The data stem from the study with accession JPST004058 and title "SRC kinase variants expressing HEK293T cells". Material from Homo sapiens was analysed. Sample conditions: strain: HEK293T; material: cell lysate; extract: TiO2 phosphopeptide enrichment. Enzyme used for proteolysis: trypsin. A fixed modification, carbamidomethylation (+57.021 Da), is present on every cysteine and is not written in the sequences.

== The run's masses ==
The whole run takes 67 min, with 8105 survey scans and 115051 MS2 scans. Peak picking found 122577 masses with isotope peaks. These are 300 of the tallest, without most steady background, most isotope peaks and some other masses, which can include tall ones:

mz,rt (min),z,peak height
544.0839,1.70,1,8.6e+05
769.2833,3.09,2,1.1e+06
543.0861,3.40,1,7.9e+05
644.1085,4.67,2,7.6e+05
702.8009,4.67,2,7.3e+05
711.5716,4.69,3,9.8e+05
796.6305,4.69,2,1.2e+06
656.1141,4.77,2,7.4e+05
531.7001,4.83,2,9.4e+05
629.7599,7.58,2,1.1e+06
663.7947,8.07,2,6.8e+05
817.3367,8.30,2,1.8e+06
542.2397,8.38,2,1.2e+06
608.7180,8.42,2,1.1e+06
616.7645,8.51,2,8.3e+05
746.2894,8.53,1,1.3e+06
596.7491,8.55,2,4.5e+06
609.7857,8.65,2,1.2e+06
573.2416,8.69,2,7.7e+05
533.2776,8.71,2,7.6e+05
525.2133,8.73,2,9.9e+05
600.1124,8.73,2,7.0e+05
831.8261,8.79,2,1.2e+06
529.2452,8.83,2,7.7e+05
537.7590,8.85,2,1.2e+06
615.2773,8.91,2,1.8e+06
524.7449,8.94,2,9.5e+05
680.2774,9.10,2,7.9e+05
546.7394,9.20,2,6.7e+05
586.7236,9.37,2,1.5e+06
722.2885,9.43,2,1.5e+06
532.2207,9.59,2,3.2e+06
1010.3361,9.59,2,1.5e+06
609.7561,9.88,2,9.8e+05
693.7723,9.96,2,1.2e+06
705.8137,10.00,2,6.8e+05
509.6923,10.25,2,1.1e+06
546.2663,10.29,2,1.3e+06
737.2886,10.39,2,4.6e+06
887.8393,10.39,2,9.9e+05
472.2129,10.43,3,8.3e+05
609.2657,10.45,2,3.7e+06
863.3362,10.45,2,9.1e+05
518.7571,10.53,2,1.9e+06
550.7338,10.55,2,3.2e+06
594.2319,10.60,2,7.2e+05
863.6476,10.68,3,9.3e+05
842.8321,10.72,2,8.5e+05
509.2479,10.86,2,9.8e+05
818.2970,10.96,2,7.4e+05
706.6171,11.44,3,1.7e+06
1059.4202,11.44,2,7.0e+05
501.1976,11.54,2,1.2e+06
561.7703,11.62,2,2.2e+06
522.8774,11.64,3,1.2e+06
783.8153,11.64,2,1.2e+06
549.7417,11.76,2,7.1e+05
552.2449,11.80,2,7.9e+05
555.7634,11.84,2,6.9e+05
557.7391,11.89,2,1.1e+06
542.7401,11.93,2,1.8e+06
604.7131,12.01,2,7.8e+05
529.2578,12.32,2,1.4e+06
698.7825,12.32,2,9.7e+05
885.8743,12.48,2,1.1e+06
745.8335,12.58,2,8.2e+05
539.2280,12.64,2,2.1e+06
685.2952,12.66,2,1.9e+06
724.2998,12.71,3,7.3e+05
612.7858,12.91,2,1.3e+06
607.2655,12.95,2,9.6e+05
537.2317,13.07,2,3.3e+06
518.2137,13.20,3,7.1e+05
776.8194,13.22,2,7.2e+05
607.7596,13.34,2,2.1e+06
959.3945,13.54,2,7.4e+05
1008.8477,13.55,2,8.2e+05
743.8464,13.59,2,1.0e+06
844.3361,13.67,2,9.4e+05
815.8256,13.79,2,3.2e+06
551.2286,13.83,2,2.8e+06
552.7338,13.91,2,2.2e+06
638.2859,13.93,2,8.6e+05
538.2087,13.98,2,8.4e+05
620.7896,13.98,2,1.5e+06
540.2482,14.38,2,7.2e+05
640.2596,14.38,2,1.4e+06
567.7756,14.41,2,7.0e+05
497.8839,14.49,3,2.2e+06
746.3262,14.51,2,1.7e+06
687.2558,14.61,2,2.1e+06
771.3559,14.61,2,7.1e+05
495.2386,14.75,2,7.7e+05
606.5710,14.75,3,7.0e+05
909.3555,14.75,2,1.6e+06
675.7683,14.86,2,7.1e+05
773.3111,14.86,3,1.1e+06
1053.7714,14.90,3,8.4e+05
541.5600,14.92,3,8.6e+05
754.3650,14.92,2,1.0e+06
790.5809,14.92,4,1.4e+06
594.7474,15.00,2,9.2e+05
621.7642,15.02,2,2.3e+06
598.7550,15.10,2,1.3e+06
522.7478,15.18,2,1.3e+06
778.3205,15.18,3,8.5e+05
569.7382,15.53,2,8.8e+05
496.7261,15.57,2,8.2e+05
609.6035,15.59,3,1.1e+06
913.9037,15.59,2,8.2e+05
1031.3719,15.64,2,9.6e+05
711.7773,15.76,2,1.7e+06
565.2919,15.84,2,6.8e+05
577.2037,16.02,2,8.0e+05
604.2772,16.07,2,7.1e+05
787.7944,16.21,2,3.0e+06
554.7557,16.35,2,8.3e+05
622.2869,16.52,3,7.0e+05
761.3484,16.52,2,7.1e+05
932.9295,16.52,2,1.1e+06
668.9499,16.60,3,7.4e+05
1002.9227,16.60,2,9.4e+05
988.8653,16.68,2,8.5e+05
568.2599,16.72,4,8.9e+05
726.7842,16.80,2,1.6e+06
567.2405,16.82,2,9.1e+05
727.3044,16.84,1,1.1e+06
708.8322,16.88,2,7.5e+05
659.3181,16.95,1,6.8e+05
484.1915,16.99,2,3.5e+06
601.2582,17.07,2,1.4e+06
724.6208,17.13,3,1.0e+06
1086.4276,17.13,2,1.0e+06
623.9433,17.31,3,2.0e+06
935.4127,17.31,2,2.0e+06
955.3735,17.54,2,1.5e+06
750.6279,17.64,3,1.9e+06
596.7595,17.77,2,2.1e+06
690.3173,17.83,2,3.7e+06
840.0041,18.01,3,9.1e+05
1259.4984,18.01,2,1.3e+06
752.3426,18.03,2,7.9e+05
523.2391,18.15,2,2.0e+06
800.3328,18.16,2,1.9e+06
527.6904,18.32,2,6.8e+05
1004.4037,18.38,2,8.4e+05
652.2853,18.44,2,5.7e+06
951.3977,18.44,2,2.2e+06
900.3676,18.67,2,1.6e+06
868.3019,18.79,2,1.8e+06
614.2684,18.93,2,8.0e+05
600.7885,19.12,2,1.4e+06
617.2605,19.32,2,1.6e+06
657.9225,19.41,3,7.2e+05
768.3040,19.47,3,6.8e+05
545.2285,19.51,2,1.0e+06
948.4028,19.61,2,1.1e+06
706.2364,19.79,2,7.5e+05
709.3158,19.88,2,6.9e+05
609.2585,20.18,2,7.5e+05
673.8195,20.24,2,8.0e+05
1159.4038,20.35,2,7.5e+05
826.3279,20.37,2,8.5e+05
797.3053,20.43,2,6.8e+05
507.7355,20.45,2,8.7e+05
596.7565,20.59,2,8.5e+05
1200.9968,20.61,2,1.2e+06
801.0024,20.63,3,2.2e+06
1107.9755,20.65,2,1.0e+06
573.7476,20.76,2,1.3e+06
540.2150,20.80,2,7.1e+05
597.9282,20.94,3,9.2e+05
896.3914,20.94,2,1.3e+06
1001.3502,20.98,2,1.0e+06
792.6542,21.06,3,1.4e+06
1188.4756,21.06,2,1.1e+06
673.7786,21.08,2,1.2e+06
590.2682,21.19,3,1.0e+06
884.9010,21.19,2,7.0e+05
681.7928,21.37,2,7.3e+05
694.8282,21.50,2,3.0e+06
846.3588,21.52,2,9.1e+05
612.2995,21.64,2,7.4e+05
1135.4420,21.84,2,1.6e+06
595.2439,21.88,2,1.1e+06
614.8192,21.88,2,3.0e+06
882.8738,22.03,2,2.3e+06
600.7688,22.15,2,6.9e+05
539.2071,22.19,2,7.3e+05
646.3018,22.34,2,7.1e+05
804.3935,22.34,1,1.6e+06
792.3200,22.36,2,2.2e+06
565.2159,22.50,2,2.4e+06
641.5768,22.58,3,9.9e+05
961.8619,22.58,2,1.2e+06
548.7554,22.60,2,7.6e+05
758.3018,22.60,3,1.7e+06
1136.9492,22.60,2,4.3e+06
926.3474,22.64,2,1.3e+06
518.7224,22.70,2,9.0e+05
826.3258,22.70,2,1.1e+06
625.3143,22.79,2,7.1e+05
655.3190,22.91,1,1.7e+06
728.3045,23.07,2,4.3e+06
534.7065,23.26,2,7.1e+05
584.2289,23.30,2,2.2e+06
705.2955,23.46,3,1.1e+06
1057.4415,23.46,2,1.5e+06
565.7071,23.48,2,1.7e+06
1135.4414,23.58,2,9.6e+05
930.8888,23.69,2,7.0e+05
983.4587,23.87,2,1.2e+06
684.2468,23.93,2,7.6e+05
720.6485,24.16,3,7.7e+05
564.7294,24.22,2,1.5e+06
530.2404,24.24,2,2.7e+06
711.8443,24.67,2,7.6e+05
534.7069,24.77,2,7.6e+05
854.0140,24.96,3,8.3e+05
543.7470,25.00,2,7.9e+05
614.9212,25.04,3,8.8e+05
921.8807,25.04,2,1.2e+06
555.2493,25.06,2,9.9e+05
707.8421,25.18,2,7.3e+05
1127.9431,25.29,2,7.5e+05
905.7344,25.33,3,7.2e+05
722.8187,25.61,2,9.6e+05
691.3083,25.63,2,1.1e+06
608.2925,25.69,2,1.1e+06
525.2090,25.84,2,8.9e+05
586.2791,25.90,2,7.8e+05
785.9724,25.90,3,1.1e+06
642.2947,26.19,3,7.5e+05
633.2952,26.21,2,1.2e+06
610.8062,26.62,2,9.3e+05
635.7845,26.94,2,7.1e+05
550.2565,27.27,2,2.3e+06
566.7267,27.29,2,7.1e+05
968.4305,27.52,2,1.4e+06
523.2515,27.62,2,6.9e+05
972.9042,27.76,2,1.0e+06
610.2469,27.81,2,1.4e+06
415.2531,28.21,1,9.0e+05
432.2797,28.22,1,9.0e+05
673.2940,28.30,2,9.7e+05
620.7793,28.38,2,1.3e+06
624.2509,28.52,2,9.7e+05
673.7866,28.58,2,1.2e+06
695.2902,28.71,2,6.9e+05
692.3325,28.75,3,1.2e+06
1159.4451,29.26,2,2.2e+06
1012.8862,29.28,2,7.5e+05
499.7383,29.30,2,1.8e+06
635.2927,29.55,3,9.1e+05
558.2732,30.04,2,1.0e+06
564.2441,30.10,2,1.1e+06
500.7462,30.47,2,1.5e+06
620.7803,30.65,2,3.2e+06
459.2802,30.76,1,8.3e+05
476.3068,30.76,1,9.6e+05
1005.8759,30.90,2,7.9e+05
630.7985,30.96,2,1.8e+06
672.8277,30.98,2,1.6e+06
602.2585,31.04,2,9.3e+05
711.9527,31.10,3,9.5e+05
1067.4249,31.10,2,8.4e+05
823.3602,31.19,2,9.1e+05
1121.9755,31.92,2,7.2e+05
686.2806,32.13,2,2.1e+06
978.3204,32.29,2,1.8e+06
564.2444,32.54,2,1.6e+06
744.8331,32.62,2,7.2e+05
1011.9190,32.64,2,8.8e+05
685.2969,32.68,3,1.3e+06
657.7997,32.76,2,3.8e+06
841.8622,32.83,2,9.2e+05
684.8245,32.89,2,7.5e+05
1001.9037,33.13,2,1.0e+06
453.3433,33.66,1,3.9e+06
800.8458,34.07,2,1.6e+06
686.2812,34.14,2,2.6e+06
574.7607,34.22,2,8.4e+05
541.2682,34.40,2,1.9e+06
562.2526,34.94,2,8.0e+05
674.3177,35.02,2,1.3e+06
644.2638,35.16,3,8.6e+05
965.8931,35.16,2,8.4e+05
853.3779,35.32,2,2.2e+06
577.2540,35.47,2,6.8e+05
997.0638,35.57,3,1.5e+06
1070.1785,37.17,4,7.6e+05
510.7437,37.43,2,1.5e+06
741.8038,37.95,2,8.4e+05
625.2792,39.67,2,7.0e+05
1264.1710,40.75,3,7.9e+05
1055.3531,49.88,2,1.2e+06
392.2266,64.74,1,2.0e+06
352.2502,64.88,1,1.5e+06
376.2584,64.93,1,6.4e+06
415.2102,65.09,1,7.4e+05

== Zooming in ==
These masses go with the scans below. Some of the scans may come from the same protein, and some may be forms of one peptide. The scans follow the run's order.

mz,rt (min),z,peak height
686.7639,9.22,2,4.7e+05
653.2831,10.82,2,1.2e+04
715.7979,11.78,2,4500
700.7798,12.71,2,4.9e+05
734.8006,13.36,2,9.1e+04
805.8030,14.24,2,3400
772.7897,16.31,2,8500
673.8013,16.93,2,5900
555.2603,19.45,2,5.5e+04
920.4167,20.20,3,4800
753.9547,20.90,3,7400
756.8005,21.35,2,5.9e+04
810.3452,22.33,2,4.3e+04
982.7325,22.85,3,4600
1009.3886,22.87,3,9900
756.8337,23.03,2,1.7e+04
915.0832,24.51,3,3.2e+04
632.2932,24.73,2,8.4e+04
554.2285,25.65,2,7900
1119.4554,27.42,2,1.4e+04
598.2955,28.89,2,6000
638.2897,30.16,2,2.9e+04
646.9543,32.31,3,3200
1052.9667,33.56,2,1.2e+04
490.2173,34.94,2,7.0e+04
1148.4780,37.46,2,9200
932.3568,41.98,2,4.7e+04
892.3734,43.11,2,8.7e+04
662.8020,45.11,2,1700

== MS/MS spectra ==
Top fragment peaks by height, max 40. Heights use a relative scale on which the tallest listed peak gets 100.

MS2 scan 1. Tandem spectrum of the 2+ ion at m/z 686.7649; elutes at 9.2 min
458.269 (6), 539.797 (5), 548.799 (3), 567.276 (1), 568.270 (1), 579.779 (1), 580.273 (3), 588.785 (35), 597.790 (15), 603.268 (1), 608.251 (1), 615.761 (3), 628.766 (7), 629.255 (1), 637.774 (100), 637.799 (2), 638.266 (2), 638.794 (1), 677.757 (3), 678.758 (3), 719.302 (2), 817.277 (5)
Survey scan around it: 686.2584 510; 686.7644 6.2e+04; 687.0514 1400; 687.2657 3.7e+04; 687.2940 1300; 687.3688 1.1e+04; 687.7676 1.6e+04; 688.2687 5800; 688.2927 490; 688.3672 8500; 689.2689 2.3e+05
Annotated peaks: y4 458.269 | y9^2+ 603.268 | y5-17 608.251 | precursor-98^2+ 637.774 | precursor-18^2+ 677.757 | b6-98 817.277
Candidates:
  S[Phospho]RS[Phospho]RTS[Phospho]PVSR (less likely, 30%)
  S[Phospho]RSRT[Phospho]S[Phospho]PVSR (less likely, 10%)
These differ only in where the modification sits.

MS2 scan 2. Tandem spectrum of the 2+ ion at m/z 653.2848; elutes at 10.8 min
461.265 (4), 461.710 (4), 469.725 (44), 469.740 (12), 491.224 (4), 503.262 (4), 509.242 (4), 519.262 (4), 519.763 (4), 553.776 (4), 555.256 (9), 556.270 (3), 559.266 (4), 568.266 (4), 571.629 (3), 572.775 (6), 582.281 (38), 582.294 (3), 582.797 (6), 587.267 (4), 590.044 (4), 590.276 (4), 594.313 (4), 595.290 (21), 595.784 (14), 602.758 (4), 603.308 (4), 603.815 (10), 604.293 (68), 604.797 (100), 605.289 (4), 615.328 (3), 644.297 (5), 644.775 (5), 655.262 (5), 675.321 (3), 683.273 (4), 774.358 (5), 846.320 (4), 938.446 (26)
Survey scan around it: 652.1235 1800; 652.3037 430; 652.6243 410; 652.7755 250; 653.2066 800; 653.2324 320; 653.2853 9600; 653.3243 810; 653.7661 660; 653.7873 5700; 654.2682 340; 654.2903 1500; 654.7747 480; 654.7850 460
Annotated peaks: y8^2+ 469.725 | y9^2+ 519.262 | y9^2+ iso1 519.763 | y10-98^2+ 553.776 | y10^2+ 602.758 | precursor-98^2+ 604.293 | precursor-98^2+ iso1 604.797 | precursor-17^2+ 644.775 | y8 938.446
Candidates:
  TS[Phospho]VPENHAQSR (highly likely, 85%)

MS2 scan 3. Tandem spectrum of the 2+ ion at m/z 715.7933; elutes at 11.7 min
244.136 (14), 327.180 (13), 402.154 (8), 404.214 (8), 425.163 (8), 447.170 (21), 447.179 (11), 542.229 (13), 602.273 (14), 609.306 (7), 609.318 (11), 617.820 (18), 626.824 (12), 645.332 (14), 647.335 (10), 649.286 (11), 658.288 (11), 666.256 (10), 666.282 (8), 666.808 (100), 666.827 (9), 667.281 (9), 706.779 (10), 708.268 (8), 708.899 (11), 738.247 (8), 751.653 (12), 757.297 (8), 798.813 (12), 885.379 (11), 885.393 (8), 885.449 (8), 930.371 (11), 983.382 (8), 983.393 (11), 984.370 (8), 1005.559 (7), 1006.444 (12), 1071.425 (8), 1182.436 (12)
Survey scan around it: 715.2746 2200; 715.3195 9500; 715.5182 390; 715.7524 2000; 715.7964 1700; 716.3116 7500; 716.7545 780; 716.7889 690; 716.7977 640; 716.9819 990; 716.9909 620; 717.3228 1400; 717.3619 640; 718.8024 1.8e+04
Annotated peaks: b2 244.136 | b3-98 327.180 | b3 425.163 | y6 645.332 | precursor-98^2+ 666.808 | precursor-18^2+ 706.779 | y9 1006.444
Candidates:
  SRT[Phospho]PPS[Phospho]APSQSR (about even, 60%)
  S[Phospho]RTPPS[Phospho]APSQSR (less likely, 20%)
These differ only in where the modification sits.

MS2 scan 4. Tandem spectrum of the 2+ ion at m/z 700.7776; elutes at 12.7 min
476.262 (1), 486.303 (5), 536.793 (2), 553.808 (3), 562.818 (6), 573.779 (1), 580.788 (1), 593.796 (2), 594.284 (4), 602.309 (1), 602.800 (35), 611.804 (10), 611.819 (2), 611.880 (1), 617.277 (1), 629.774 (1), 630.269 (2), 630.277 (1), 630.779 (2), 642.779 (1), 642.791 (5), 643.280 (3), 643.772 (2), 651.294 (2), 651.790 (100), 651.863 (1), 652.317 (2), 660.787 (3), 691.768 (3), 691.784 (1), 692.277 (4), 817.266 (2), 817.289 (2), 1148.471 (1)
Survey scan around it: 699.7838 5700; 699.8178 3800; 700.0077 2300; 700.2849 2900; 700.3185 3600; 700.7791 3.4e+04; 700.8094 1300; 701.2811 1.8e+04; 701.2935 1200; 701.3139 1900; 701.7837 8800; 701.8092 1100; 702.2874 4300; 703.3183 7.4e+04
Annotated peaks: y4 486.303 | y9^2+ 617.277 | precursor-98^2+ 651.790 | precursor-18^2+ 691.768 | precursor-17^2+ 692.277 | b6-98 817.266 | y6-17 817.289
Candidates:
  S[Phospho]RSRT[Phospho]S[Phospho]PITR (less likely, 20%)
  S[Phospho]RS[Phospho]RTS[Phospho]PITR (less likely, 15%)
These differ only in where the modification sits.

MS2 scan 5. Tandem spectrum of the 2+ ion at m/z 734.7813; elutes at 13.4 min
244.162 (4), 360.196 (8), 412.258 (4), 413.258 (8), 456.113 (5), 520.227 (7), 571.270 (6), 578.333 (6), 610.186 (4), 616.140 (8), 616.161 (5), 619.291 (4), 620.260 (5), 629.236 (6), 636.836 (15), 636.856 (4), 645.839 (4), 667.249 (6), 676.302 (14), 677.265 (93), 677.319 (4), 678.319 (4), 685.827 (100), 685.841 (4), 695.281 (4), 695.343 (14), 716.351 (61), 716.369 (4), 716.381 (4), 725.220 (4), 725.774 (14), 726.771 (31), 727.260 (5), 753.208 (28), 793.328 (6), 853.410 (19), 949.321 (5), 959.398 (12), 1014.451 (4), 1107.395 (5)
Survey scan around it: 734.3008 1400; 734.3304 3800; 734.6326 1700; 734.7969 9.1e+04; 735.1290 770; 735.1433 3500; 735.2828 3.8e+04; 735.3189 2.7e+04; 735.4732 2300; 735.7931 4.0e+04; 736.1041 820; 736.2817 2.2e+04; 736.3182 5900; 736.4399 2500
Annotated peaks: y3 360.196 | b3 456.113 | y4 520.227 | b4 616.140 | y5 619.291 | y10^2+ 677.265 | y6 716.351 | precursor-18^2+ 725.774 | b5 753.208 | y7 853.410 | b7 949.321
Candidates:
  DPY[Phospho]CHPVCANR (almost certain, 99%)

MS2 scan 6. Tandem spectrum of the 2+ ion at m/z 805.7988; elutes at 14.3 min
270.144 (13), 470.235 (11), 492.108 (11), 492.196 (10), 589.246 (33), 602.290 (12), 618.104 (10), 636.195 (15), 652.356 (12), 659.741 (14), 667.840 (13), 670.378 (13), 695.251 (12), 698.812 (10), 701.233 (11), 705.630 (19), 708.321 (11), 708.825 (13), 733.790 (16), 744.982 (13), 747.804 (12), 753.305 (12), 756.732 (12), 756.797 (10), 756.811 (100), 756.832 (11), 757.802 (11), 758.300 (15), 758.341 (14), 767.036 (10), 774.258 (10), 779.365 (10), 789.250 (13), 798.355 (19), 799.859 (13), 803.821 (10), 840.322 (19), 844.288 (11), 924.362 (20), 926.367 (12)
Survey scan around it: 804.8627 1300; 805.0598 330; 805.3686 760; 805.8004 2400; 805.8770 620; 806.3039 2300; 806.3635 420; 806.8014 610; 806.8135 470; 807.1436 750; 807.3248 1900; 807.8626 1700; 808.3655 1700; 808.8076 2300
Annotated peaks: b5-98 589.246 | precursor-98^2+ 756.811 | b6 774.258 | y8 924.362
Candidates:
  RS[Phospho]PS[Phospho]VSS[Phospho]PEPAEK (less likely, 35%)
  RS[Phospho]PSVS[Phospho]S[Phospho]PEPAEK (less likely, 5%)
These differ only in where the modification sits.

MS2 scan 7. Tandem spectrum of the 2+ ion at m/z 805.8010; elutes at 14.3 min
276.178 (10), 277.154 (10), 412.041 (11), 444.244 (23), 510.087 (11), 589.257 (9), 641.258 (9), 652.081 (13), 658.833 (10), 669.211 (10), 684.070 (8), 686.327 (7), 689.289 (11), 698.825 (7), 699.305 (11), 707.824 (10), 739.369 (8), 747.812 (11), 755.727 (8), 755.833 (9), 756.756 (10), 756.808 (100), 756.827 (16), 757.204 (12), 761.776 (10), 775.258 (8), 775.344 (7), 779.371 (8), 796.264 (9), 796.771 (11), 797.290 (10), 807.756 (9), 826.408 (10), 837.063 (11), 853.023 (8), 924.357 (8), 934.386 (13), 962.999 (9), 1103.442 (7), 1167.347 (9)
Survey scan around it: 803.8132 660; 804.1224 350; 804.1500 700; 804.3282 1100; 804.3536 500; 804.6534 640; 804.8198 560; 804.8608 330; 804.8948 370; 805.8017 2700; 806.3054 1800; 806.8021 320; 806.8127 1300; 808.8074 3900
Annotated peaks: y4 444.244 | b5-98 589.257 | b5-18 669.211 | y7-98 739.369 | precursor-98^2+ 756.808 | precursor-17^2+ 797.290 | y8-98 826.408 | y8 924.357 | b9 1167.347
Candidates:
  RS[Phospho]PS[Phospho]VSS[Phospho]PEPAEK (less likely, 20%)
  RS[Phospho]PS[Phospho]VS[Phospho]SPEPAEK (less likely, 5%)
These differ only in where the modification sits.

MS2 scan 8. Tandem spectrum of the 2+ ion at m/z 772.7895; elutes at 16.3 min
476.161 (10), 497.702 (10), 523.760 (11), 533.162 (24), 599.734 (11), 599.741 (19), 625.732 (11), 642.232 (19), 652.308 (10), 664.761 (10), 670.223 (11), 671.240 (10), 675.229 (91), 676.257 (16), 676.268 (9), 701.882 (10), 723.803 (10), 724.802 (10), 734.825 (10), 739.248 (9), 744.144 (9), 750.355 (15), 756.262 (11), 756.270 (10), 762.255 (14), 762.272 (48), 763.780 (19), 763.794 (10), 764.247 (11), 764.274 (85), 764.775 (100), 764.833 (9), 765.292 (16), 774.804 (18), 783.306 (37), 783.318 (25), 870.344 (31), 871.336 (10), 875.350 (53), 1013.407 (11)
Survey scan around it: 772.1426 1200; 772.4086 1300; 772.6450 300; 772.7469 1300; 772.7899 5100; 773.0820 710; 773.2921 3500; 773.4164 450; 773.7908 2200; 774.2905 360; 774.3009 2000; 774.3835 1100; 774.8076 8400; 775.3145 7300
Annotated peaks: y7-18^2+ 497.702 | b5 533.162 | y9^2+ 599.741 | a6 642.232 | b6 670.223 | y4 675.229 | precursor-98^2+ 723.803 | y5 762.272 | precursor-18^2+ 763.780 | precursor-17^2+ 764.274 | precursor-17^2+ iso1 764.775 | b7-18 765.292 | b7 783.306 | b8 870.344 | y6 875.350
Candidates:
  CGEEGHLSPY[Phospho]CR (highly likely, 90%)

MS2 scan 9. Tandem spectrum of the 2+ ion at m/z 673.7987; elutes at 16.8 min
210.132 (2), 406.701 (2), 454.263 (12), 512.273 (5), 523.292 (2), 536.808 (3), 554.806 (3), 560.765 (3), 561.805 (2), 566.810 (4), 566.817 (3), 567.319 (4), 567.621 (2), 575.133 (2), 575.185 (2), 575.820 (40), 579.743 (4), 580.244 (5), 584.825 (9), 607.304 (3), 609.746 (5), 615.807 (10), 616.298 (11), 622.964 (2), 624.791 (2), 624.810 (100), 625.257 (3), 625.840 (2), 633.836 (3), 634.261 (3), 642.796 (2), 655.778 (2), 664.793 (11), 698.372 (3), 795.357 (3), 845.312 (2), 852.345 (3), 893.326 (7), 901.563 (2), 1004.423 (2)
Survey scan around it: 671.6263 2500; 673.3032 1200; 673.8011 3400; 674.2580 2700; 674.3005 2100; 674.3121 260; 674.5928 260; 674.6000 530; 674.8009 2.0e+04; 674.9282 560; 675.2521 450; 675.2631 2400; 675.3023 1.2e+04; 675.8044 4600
Annotated peaks: b4 454.263 | b5-98 523.292 | y9-98^2+ 560.765 | y9^2+ 609.746 | precursor-98^2+ 624.810 | precursor-18^2+ 664.793 | y6-98 795.357 | y6 893.326
Candidates:
  KPIDS[Phospho]LRDS[Phospho]R (highly likely, 90%)

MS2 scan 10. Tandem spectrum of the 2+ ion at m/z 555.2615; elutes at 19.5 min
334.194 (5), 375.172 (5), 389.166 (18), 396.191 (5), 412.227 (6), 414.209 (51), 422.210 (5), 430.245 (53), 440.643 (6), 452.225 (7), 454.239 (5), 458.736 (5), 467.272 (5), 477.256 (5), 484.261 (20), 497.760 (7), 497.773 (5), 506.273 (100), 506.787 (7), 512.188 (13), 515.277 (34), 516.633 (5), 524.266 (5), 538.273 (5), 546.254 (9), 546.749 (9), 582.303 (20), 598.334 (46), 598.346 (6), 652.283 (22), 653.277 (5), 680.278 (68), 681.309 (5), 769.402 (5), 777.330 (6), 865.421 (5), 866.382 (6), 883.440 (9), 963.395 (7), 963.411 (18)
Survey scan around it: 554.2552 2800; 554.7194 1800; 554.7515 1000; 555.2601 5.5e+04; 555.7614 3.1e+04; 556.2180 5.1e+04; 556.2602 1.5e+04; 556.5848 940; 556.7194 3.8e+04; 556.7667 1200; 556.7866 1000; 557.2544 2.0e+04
Annotated peaks: b7^2+ 389.166 | b4-98 414.209 | y3 430.245 | y4-17 484.261 | precursor-98^2+ 506.273 | b4 512.188 | precursor-18^2+ 546.254 | precursor-17^2+ 546.749 | b6-98 582.303 | y5 598.334 | a6 652.283 | b6 680.278 | b7 777.330 | y7 866.382 | b8 963.411
Candidates:
  SRTS[Phospho]PAPWK (highly likely, 90%)
  SRT[Phospho]SPAPWK (less likely, 5%)
These differ only in where the modification sits.

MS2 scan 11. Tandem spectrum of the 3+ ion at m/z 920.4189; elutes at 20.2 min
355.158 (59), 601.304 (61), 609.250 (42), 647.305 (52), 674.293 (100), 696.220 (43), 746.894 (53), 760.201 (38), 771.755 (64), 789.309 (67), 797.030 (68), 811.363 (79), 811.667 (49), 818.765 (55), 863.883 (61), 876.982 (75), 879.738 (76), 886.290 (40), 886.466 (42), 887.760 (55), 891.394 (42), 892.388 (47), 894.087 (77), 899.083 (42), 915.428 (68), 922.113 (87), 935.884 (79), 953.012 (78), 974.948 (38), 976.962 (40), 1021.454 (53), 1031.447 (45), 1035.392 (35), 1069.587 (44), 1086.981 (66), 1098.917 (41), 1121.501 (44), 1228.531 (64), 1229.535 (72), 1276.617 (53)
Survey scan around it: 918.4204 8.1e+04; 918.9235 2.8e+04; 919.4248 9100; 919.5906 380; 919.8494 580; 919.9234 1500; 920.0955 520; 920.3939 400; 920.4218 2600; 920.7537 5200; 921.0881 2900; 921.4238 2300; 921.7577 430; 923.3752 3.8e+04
Annotated peaks: b4-18 355.158 | y5 601.304 | b7 674.293 | b8 811.363 | precursor-98^3+ 887.760 | precursor-64^3+ 899.083 | y17^2+ 974.948 | b23^2+ 1228.531 | b13 1276.617
Candidates:
  GVESSDVHPAPTVQQM[Oxidation]SS[Phospho]PKPAEER (about even, 50%)
  GVESSDVHPAPTVQQM[Oxidation]S[Phospho]SPKPAEER (less likely, 10%)
These differ only in where the modification sits.

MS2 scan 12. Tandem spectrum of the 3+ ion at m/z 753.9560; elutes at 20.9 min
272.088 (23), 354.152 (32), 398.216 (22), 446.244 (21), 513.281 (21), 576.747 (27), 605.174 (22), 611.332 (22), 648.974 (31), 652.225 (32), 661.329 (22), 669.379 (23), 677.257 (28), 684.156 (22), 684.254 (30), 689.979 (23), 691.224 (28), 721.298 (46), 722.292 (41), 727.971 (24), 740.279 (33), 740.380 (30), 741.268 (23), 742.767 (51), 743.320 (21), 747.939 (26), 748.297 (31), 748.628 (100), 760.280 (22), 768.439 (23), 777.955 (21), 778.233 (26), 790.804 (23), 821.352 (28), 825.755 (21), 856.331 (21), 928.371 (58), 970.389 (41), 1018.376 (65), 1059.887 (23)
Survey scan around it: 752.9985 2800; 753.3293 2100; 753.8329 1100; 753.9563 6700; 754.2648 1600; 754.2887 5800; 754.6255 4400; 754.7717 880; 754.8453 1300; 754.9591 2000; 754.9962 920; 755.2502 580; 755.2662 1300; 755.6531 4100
Annotated peaks: y4-18 398.216 | y5 513.281 | precursor-98^3+ 721.298 | precursor-18^3+ 747.939 | b14^2+ 825.755 | y18^2+ 1018.376
Candidates:
  SHT[Phospho]PSFTSCSSSHS[Phospho]PPGPSR (less likely, 5%)
  S[Phospho]HTPSFTSCSSSHS[Phospho]PPGPSR (less likely, 5%)
  SHTPS[Phospho]FTSCSSSHS[Phospho]PPGPSR (less likely, 5%)
  SHTPSFTSCSS[Phospho]SHS[Phospho]PPGPSR (less likely, 5%)
These differ only in where the modification sits.

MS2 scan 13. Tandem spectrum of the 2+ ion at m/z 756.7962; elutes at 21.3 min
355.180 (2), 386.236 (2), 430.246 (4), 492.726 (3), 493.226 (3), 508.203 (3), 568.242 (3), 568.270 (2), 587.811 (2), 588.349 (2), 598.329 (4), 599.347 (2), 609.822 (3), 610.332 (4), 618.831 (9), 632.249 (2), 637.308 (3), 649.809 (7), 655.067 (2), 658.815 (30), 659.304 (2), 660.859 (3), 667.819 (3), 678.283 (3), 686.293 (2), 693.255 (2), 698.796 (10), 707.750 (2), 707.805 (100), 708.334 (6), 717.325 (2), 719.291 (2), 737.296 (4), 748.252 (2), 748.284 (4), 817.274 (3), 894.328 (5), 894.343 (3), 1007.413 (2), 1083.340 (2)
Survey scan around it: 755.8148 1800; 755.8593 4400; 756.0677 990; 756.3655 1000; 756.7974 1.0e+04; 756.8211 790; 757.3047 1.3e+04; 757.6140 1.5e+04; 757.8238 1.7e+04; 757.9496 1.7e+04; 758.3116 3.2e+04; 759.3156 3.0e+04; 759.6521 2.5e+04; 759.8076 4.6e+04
Annotated peaks: -
Candidates: no reliable match

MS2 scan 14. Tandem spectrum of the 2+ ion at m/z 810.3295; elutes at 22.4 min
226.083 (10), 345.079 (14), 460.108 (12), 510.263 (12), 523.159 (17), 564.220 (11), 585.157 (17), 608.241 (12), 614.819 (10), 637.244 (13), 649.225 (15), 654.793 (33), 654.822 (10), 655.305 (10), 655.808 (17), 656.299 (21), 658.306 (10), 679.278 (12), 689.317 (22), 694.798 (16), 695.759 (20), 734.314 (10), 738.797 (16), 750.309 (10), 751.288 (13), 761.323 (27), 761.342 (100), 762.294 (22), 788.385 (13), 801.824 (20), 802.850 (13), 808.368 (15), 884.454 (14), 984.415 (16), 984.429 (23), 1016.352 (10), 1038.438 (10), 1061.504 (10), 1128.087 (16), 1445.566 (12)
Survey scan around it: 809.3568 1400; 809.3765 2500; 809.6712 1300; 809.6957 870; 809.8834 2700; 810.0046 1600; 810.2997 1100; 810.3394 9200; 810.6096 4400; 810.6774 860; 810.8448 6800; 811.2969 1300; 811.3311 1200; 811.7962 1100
Annotated peaks: b5 523.159 | y11^2+ 654.793 | y12-98^2+ 689.317 | y6 750.309 | precursor-98^2+ 761.342 | precursor-17^2+ 801.824 | y8 984.415 | b10-18 1038.438
Candidates:
  SGS[Phospho]PNLPHSVSSY[Phospho]K (about even, 50%)
  SGS[Phospho]PNLPHS[Phospho]VSSYK (less likely, 15%)
  SGS[Phospho]PNLPHSVSS[Phospho]YK (less likely, 10%)
  SGS[Phospho]PNLPHSVS[Phospho]SYK (less likely, 5%)
These differ only in where the modification sits.

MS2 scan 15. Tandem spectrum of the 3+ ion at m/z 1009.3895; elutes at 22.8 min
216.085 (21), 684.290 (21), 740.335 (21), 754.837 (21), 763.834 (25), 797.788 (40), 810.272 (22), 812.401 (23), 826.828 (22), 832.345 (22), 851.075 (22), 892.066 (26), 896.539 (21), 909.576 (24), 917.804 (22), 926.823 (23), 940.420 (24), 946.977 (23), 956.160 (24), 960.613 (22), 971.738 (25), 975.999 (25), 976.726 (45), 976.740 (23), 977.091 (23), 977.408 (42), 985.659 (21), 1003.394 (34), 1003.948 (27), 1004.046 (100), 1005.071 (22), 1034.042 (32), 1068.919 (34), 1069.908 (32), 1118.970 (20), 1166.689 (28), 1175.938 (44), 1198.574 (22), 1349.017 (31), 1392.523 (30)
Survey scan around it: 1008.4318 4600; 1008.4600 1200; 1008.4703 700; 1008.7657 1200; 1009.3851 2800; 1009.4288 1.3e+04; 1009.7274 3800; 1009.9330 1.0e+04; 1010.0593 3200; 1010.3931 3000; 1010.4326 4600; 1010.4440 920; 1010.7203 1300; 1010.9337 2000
Annotated peaks: y15-17^2+ 917.804 | precursor-98^3+ 976.726 | precursor-18^3+ 1003.394 | b19^2+ 1068.919 | y20^2+ 1175.938 | b24-98^2+ 1349.017
Candidates:
  ENTMAENEAGKEEQEGMEES[Phospho]PQS[Phospho]VGR (about even, 45%)
  ENT[Phospho]MAENEAGKEEQEGMEES[Phospho]PQSVGR (less likely, 15%)
These differ only in where the modification sits.

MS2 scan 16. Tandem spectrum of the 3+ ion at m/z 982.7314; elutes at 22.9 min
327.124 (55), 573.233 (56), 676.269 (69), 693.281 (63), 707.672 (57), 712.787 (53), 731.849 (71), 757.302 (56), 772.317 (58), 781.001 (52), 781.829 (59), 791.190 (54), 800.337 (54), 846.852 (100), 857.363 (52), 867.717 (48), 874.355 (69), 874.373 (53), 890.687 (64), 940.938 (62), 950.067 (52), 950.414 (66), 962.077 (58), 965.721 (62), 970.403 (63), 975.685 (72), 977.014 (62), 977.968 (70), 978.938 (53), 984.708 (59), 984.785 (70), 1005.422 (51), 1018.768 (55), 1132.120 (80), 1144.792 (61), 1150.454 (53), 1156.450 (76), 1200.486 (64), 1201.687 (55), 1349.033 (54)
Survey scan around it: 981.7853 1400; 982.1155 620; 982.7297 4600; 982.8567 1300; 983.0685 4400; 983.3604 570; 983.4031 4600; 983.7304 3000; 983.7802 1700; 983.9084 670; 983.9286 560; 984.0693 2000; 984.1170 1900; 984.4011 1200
Annotated peaks: y12^2+ 693.281 | y13^2+ 757.302 | b14-18^2+ 772.317 | b16^2+ 874.355 | precursor-98^3+ 950.067 | y18-18^2+ 1005.422 | y21^2+ 1200.486 | b24-18^2+ 1349.033
Candidates:
  ENTMAENEAGKEEQEGMEES[Phospho]PQSVGR (about even, 55%)

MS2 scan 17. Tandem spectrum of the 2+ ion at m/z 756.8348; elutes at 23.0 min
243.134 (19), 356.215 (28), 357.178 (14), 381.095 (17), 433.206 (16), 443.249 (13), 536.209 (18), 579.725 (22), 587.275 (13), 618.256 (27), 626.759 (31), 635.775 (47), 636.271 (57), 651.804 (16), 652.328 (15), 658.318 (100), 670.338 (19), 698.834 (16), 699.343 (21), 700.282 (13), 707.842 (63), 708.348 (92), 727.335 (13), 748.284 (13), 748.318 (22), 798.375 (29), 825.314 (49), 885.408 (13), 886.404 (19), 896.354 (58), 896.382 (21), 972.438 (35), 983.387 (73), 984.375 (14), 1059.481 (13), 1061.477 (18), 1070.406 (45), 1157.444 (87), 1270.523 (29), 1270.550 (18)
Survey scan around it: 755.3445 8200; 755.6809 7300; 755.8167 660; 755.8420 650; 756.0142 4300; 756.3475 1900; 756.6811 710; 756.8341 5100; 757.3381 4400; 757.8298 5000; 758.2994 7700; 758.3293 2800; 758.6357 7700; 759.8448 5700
Annotated peaks: b2 243.134 | b3 356.215 | y3 433.206 | b4 443.249 | y11-18^2+ 626.759 | y11^2+ 635.775 | y11^2+ iso1 636.271 | y5 658.318 | b7-18 670.338 | y12^2+ 700.282 | precursor-98^2+ 707.842 | precursor-98^2+ iso1 708.348 | y6-98 727.335 | precursor-17^2+ 748.318 | y7-98 798.375 | y6 825.314 | y8-98 885.408 | y7 896.354 | y9-98 972.438 | y8 983.387 | y10-98 1059.481 | y9 1070.406 | y10 1157.444 | y11 1270.523
Candidates:
  LELSSSAS[Phospho]PQEER (almost certain, 99%)

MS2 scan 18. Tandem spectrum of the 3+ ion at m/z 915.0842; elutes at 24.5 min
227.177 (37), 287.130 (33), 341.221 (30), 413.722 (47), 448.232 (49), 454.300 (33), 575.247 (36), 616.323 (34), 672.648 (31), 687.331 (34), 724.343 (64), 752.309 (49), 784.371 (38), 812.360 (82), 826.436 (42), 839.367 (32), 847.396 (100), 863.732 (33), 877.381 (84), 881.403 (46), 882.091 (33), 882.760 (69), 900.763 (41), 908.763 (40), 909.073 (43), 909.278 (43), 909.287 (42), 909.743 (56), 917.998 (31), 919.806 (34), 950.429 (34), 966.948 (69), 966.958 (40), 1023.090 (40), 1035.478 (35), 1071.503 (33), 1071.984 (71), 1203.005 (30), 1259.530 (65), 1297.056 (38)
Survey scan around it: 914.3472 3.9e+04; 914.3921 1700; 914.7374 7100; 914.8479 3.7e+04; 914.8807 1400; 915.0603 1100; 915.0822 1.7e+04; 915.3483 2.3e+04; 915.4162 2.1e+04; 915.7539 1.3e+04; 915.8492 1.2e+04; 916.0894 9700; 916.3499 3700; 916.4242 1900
Annotated peaks: y2-17 287.130 | y7^2+ 413.722 | y8-98^2+ 448.232 | y7 826.436 | precursor-18^3+ 909.073 | y17^2+ 966.948 | y18^2+ 1035.478 | b21-98^2+ 1071.503 | b20^2+ 1071.984
Candidates:
  GVESSDVHPAPTVQQMSS[Phospho]PKPAEER (more likely than not, 75%)
  GVESSDVHPAPTVQQMS[Phospho]SPKPAEER (less likely, 15%)
These differ only in where the modification sits.

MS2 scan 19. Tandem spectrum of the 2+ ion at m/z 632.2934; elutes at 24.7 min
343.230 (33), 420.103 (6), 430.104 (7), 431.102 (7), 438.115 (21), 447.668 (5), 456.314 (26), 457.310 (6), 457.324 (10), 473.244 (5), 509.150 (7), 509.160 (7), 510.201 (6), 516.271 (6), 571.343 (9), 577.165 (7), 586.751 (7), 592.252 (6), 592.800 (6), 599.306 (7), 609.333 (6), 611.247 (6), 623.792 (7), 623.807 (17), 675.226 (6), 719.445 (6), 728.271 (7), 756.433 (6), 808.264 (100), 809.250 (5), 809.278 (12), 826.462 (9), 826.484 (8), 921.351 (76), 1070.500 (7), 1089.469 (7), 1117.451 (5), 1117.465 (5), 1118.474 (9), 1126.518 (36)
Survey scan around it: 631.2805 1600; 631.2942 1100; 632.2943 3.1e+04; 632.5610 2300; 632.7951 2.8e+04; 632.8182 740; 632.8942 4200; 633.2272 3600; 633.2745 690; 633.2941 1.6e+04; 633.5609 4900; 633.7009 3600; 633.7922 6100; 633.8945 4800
Annotated peaks: y3 343.230 | b3-18 420.103 | b3 438.115 | y4 456.314 | b4 509.150 | y5 571.343 | b6-18 675.226 | b7 808.264 | y8 826.462 | b8 921.351 | a10 1089.469 | b10 1117.465 | y10 1126.518
Candidates:
  HGY[Phospho]APSDLPVK (almost certain, 99%)

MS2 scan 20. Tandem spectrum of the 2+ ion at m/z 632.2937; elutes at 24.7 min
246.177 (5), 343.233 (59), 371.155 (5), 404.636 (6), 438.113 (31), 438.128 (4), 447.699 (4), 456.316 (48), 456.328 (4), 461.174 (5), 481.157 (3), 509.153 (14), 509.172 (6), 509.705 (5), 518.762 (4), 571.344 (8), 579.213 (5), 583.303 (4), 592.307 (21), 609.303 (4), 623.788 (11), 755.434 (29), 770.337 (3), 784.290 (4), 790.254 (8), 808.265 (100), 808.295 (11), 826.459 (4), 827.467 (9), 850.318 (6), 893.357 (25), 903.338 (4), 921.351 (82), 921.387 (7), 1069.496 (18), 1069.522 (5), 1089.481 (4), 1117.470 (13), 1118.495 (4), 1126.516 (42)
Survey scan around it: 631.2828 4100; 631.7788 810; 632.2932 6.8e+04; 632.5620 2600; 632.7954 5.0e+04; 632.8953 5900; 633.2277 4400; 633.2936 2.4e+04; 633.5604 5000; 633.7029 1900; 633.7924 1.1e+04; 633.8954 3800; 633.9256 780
Same precursor as scan 19 and at about the same time. Shared peaks include that scan's b7, b8, b10, y3, y4, y5, y8 and y10.
Annotated peaks: y2 246.177 | y3 343.233 | internal APSD 371.155 | b7^2+ 404.636 | b3 438.113 | y4 456.316 | b8^2+ 461.174 | a4 481.157 | b4 509.153 | b9^2+ 509.705 | y5 571.344 | precursor-98^2+ 583.303 | y7 755.434 | b7-18 790.254 | b7 808.265 | y8 826.459 | a8 893.357 | b8-18 903.338 | b8 921.351 | y9 1069.496 | a10 1089.481 | b10 1117.470 | y10 1126.516
Candidates:
  HGY[Phospho]APSDLPVK (almost certain, 99%)

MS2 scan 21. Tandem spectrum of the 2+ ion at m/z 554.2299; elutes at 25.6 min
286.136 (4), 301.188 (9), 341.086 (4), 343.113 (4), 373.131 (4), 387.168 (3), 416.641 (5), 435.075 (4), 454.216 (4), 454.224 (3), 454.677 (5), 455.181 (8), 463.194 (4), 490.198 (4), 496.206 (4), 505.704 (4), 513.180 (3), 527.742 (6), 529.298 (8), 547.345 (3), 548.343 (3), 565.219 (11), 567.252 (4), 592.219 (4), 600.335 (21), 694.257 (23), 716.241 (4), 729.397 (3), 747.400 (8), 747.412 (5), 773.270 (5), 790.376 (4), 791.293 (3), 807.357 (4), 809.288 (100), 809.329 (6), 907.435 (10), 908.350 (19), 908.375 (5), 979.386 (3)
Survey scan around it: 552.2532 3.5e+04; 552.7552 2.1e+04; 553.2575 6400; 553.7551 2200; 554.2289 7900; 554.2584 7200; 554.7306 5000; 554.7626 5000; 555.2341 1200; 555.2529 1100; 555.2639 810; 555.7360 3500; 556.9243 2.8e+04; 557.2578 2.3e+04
Annotated peaks: y6^2+ 454.677 | y7^2+ 490.198 | y3 565.219 | y4 694.257 | y5 809.288 | y6 908.350 | y7 979.386
Candidates:
  GAAVDEY[Phospho]FR (almost certain, 99%)

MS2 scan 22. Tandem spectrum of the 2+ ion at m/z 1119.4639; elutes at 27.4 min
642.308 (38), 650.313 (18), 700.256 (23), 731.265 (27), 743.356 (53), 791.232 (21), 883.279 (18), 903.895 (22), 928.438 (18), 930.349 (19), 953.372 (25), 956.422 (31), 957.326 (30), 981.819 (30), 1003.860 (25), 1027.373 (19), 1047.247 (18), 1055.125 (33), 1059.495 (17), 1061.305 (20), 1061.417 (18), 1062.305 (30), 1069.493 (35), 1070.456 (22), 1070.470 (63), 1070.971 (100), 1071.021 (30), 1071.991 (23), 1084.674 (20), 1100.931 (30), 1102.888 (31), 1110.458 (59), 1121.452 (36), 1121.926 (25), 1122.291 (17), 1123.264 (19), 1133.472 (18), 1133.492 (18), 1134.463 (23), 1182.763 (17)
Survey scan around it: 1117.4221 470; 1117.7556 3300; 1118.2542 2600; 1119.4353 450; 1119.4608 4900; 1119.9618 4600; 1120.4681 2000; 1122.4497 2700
Annotated peaks: b6 642.308 | b7 743.356 | y8-18 1027.373 | precursor-98^2+ 1070.470 | precursor-98^2+ iso1 1070.971 | precursor-18^2+ 1110.458
Candidates:
  KPAESETGLS[Phospho]LEDSDCYEK (less likely, 35%)
  KPAESETGLSLEDS[Phospho]DCYEK (less likely, 20%)
These differ only in where the modification sits.

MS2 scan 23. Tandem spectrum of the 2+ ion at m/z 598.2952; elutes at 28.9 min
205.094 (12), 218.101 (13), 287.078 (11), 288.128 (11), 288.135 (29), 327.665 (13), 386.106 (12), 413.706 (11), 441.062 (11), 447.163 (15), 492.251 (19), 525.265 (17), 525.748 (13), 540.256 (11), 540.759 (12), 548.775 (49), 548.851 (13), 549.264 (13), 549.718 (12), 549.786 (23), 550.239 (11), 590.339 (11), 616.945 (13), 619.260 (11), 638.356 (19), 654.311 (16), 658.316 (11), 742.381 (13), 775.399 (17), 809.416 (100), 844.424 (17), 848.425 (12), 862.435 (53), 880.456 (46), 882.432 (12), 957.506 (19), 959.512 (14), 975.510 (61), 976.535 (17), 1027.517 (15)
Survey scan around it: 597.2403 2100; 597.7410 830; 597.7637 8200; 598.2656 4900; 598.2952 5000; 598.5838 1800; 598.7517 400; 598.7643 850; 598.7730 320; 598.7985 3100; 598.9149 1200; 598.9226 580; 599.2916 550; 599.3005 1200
Annotated peaks: y5 550.239 | y6-18 619.260 | b7 775.399 | b8-18 844.424 | b8 862.435 | b9-18 957.506 | b9 975.510
Candidates:
  SKPVFSESLSD (highly likely, 90%)

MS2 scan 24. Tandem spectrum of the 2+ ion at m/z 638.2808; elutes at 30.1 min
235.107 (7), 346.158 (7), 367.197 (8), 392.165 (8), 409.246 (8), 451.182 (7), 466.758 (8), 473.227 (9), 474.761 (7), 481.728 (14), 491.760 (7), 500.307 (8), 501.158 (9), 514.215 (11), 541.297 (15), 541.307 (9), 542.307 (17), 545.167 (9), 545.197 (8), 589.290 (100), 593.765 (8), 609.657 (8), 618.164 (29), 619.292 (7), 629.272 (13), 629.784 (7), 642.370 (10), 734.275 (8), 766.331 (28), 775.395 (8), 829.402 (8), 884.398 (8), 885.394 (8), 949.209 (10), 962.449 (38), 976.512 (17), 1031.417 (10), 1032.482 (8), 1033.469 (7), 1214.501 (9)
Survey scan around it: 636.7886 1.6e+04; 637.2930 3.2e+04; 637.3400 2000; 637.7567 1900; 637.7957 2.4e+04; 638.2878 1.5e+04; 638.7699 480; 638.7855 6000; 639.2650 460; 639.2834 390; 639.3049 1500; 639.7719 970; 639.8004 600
Annotated peaks: internal FS 235.107 | y4 501.158 | b5-18 541.307 | b5-17 542.307 | precursor-98^2+ 589.290 | precursor-18^2+ 629.272 | y7-98 766.331 | b7 775.395 | y9-98 962.449
Candidates:
  SKPVFSES[Phospho]LSD (about even, 45%)
  SKPVFSESLS[Phospho]D (about even, 40%)
These differ only in where the modification sits.

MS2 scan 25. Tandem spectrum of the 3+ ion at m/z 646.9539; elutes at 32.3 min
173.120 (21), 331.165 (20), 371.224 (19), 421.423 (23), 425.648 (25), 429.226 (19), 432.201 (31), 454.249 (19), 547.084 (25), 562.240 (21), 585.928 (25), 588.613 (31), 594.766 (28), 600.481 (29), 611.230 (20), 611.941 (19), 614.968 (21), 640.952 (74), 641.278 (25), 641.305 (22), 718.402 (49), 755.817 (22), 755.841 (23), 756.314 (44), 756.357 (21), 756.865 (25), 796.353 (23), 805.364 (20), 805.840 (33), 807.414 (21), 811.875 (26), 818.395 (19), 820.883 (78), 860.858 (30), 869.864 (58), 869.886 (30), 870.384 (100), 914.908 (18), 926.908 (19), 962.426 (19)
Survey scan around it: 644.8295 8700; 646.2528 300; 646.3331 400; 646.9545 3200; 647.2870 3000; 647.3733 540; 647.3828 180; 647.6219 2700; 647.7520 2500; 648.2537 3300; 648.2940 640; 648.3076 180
Annotated peaks: y3-18 371.224 | b4 429.226 | b9-98^2+ 562.240 | b9^2+ 611.230 | precursor-18^3+ 640.952 | precursor-17^3+ 641.278 | y6 718.402 | y11^2+ 755.817 | y12-98^2+ 756.357 | y12-98^2+ iso1 756.865 | y12-18^2+ 796.353 | y12^2+ 805.364 | y13-98^2+ 820.883 | y13-18^2+ 860.858 | y13^2+ 869.864
Candidates:
  SLEVRS[Phospho]PEY[Phospho]TEVELK (highly likely, 90%)

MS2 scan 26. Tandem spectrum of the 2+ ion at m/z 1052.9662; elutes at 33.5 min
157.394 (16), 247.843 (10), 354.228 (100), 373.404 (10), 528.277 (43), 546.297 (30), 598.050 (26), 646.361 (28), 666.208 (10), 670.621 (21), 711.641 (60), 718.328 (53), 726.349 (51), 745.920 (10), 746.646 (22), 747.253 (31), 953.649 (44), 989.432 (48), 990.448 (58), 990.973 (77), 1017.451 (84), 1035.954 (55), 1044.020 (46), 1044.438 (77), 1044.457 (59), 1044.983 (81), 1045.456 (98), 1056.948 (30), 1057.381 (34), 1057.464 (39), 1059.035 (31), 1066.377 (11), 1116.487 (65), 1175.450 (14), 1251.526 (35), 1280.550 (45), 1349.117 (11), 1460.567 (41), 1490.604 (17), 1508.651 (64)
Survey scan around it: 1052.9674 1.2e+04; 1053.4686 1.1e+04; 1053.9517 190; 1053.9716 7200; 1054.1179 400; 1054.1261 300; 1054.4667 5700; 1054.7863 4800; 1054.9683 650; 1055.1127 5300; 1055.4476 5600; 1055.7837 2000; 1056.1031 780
Annotated peaks: y4-18 528.277 | y4 546.297 | b7 726.349 | y7 989.432 | y16^2+ 1017.451 | precursor-17^2+ 1044.457 | b10 1116.487 | y9 1251.526 | b12 1460.567 | y11-18 1490.604 | y11 1508.651
Candidates:
  APQATQEQDFY[Phospho]TVELER (highly likely, 90%)

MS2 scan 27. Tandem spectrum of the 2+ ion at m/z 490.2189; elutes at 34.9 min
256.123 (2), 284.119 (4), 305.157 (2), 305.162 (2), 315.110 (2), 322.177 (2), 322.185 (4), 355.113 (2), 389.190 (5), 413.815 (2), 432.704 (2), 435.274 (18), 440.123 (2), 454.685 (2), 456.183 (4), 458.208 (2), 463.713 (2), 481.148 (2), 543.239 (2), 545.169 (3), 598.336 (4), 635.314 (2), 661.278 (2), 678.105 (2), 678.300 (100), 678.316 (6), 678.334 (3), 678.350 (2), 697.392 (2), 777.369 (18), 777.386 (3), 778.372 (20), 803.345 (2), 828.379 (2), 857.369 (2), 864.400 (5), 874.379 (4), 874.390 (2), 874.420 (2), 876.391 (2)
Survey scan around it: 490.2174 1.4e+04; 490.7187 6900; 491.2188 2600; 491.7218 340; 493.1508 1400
Annotated peaks: b3-18 284.119 | y2-17 305.162 | y2 322.185 | y5^2+ 389.190 | y6^2+ 432.704 | y3 435.274 | b4 545.169 | y4-17 661.278 | y4 678.300 | y5 777.369 | y6 864.400
Candidates:
  DSVY[Phospho]IFR (almost certain, 99%)

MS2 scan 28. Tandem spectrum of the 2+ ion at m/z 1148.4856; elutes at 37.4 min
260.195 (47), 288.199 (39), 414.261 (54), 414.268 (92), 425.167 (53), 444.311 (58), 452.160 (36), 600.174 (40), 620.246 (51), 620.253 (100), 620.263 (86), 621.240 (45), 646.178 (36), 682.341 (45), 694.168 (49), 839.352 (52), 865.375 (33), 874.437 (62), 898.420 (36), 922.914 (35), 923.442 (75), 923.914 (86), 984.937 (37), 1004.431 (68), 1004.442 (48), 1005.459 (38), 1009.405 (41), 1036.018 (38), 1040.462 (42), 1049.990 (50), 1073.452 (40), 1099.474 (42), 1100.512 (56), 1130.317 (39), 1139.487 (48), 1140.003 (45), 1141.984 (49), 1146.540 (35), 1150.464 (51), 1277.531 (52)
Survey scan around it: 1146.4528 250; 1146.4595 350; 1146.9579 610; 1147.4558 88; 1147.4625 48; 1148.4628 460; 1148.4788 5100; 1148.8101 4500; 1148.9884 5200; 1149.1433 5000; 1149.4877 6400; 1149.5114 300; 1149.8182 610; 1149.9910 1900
Annotated peaks: y2 260.195 | y4 414.268 | b4 452.160 | b6 620.253 | y15-18^2+ 865.375 | y16^2+ 922.914 | y17^2+ 1004.431 | precursor-98^2+ 1099.474 | precursor-18^2+ 1139.487
Candidates:
  GCAYPAPY[Phospho]LDEYGETDPGLK (about even, 60%)
  GCAYPAPYLDEY[Phospho]GETDPGLK (less likely, 25%)
These differ only in where the modification sits.

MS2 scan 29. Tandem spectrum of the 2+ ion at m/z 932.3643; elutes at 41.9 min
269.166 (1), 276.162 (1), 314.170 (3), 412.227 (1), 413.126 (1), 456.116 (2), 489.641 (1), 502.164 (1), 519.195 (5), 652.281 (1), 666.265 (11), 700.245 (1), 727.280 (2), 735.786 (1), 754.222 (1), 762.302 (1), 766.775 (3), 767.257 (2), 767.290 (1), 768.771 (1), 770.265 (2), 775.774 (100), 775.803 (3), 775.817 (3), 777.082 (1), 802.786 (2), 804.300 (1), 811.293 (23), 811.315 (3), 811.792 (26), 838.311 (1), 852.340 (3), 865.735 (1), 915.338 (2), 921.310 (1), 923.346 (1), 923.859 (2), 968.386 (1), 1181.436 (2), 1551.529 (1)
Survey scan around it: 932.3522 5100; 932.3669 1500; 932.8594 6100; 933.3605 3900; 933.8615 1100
Annotated peaks: y2 276.162 | b3 314.170 | internal PY[Phospho]D 456.116 | y3-17 502.164 | y3 519.195 | y4 666.265 | y10-18^2+ 766.775 | y10-17^2+ 767.257 | y10^2+ 775.774 | y11-17^2+ 802.786 | y11^2+ 811.293 | y11^2+ iso1 811.792 | y5 852.340 | precursor-18^2+ 923.346
Candidates:
  ELAPY[Phospho]DENWFY[Phospho]TR (more likely than not, 65%)
  ELAPY[Phospho]DENWFYT[Phospho]R (less likely, 25%)
These differ only in where the modification sits.

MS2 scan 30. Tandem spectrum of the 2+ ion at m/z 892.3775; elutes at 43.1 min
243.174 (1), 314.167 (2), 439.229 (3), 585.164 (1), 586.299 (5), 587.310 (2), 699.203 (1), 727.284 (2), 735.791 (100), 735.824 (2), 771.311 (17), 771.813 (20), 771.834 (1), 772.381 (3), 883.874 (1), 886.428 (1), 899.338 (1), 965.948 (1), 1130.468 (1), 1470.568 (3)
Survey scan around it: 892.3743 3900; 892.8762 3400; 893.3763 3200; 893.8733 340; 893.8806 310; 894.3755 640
Annotated peaks: b3 314.167 | y3 439.229 | internal PY[Phospho]DE 585.164 | y4 586.299 | internal PY[Phospho]DEN 699.203 | y10-17^2+ 727.284 | y10^2+ 735.791 | y11^2+ 771.311 | y11^2+ iso1 771.813 | y5 772.381 | precursor-17^2+ 883.874 | y6 886.428 | y8 1130.468 | y10 1470.568
Candidates:
  ELAPY[Phospho]DENWFYTR (almost certain, 99%)

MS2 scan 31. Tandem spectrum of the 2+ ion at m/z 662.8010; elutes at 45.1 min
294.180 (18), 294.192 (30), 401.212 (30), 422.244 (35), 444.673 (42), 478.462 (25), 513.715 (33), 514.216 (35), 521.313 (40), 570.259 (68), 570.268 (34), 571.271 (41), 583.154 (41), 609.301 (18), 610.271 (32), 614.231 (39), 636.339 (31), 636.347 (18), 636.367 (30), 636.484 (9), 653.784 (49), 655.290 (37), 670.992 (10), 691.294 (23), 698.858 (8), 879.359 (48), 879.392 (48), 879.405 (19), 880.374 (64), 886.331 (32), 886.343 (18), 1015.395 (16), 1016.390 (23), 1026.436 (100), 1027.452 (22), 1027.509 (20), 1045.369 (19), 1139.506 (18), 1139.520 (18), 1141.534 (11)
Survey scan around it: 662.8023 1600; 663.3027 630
Annotated peaks: y2 294.180 | y3 422.244 | y7^2+ 513.715 | y7^2+ iso1 514.216 | y4 521.313 | y8^2+ 570.259 | y5 636.339 | precursor-18^2+ 653.784 | y6 879.359 | b7-17 886.343 | y7 1026.436 | y8 1139.520
Candidates:
  ANLFY[Phospho]DVQFK (almost certain, 99%)

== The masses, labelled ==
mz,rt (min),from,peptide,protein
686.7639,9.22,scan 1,S[Phospho]RS[Phospho]RTS[Phospho]PVSR (only a guess),"SRRM2, if the peptide is right"
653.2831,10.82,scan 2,TS[Phospho]VPENHAQSR,SRRM2
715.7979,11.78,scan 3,SRT[Phospho]PPS[Phospho]APSQSR (uncertain),"SRRM2, if the peptide is right"
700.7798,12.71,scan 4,S[Phospho]RSRT[Phospho]S[Phospho]PITR (only a guess),"SRRM2, if the peptide is right"
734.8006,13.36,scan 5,DPY[Phospho]CHPVCANR,GTF3C5
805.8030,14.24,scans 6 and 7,RS[Phospho]PS[Phospho]VSS[Phospho]PEPAEK (only a guess),"SRRM2, if the peptide is right"
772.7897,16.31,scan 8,CGEEGHLSPY[Phospho]CR,ZCCHC3
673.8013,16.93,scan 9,KPIDS[Phospho]LRDS[Phospho]R,SRRM2
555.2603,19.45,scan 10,SRTS[Phospho]PAPWK (site uncertain),SRRM2
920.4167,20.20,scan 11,GVESSDVHPAPTVQQM[Oxidation]SS[Phospho]PKPAEER (only a guess),"RBM20, if the peptide is right"
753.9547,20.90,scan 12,SHT[Phospho]PSFTSCSSSHS[Phospho]PPGPSR (only a guess),"RBM20, if the peptide is right"
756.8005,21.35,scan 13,unknown,-
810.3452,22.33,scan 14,SGS[Phospho]PNLPHSVSSY[Phospho]K (only a guess),"RBM20, if the peptide is right"
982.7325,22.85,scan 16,ENTMAENEAGKEEQEGMEES[Phospho]PQSVGR (uncertain),"RBM20, if the peptide is right"
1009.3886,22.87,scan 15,ENTMAENEAGKEEQEGMEES[Phospho]PQS[Phospho]VGR (only a guess),"RBM20, if the peptide is right"
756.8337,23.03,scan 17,LELSSSAS[Phospho]PQEER,AMBRA1
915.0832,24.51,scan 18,GVESSDVHPAPTVQQMSS[Phospho]PKPAEER (site uncertain),RBM20
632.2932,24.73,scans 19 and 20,HGY[Phospho]APSDLPVK,GTF3C5
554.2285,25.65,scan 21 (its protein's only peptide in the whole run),GAAVDEY[Phospho]FR,CARM1 (rests on one peptide)
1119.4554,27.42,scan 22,KPAESETGLS[Phospho]LEDSDCYEK (only a guess),"RBM20, if the peptide is right"
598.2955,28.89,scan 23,SKPVFSESLSD,TIMM8A
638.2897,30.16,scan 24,SKPVFSES[Phospho]LSD (site uncertain),TIMM8A
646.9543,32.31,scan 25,SLEVRS[Phospho]PEY[Phospho]TEVELK,RBM20
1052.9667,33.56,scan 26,APQATQEQDFY[Phospho]TVELER,MAGI1
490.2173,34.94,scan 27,DSVY[Phospho]IFR,GTF3C5
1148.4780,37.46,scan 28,GCAYPAPY[Phospho]LDEYGETDPGLK (site uncertain),UBR1
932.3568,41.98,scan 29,ELAPY[Phospho]DENWFY[Phospho]TR (site uncertain),RPS19
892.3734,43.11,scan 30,ELAPY[Phospho]DENWFYTR,RPS19
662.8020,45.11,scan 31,ANLFY[Phospho]DVQFK,RECQL5

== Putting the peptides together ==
- Scans 2, 9 and 10: 3 peptides of Serine/arginine repetitive matrix protein 2 (SRRM2, Q9UQ35). These scans cover residues 1854-1862, 2170-2180 and 2680-2689 of its 2752 residues. Scans 1, 3, 4, 6 and 7 may belong here too.
- Scans 5, 19, 20 and 27: 3 peptides of General transcription factor 3C polypeptide 5 (GTF3C5, Q9Y5Q8). These scans cover residues 68-78, 329-339 and 390-396 of its 519 residues.
- Scans 18 and 25: 2 peptides of RNA-binding protein 20 (RBM20, Q5T481). These scans cover residues 1031-1055 and 1115-1129 of its 1227 residues. Scans 11, 12, 14, 15, 16 and 22 may belong here too.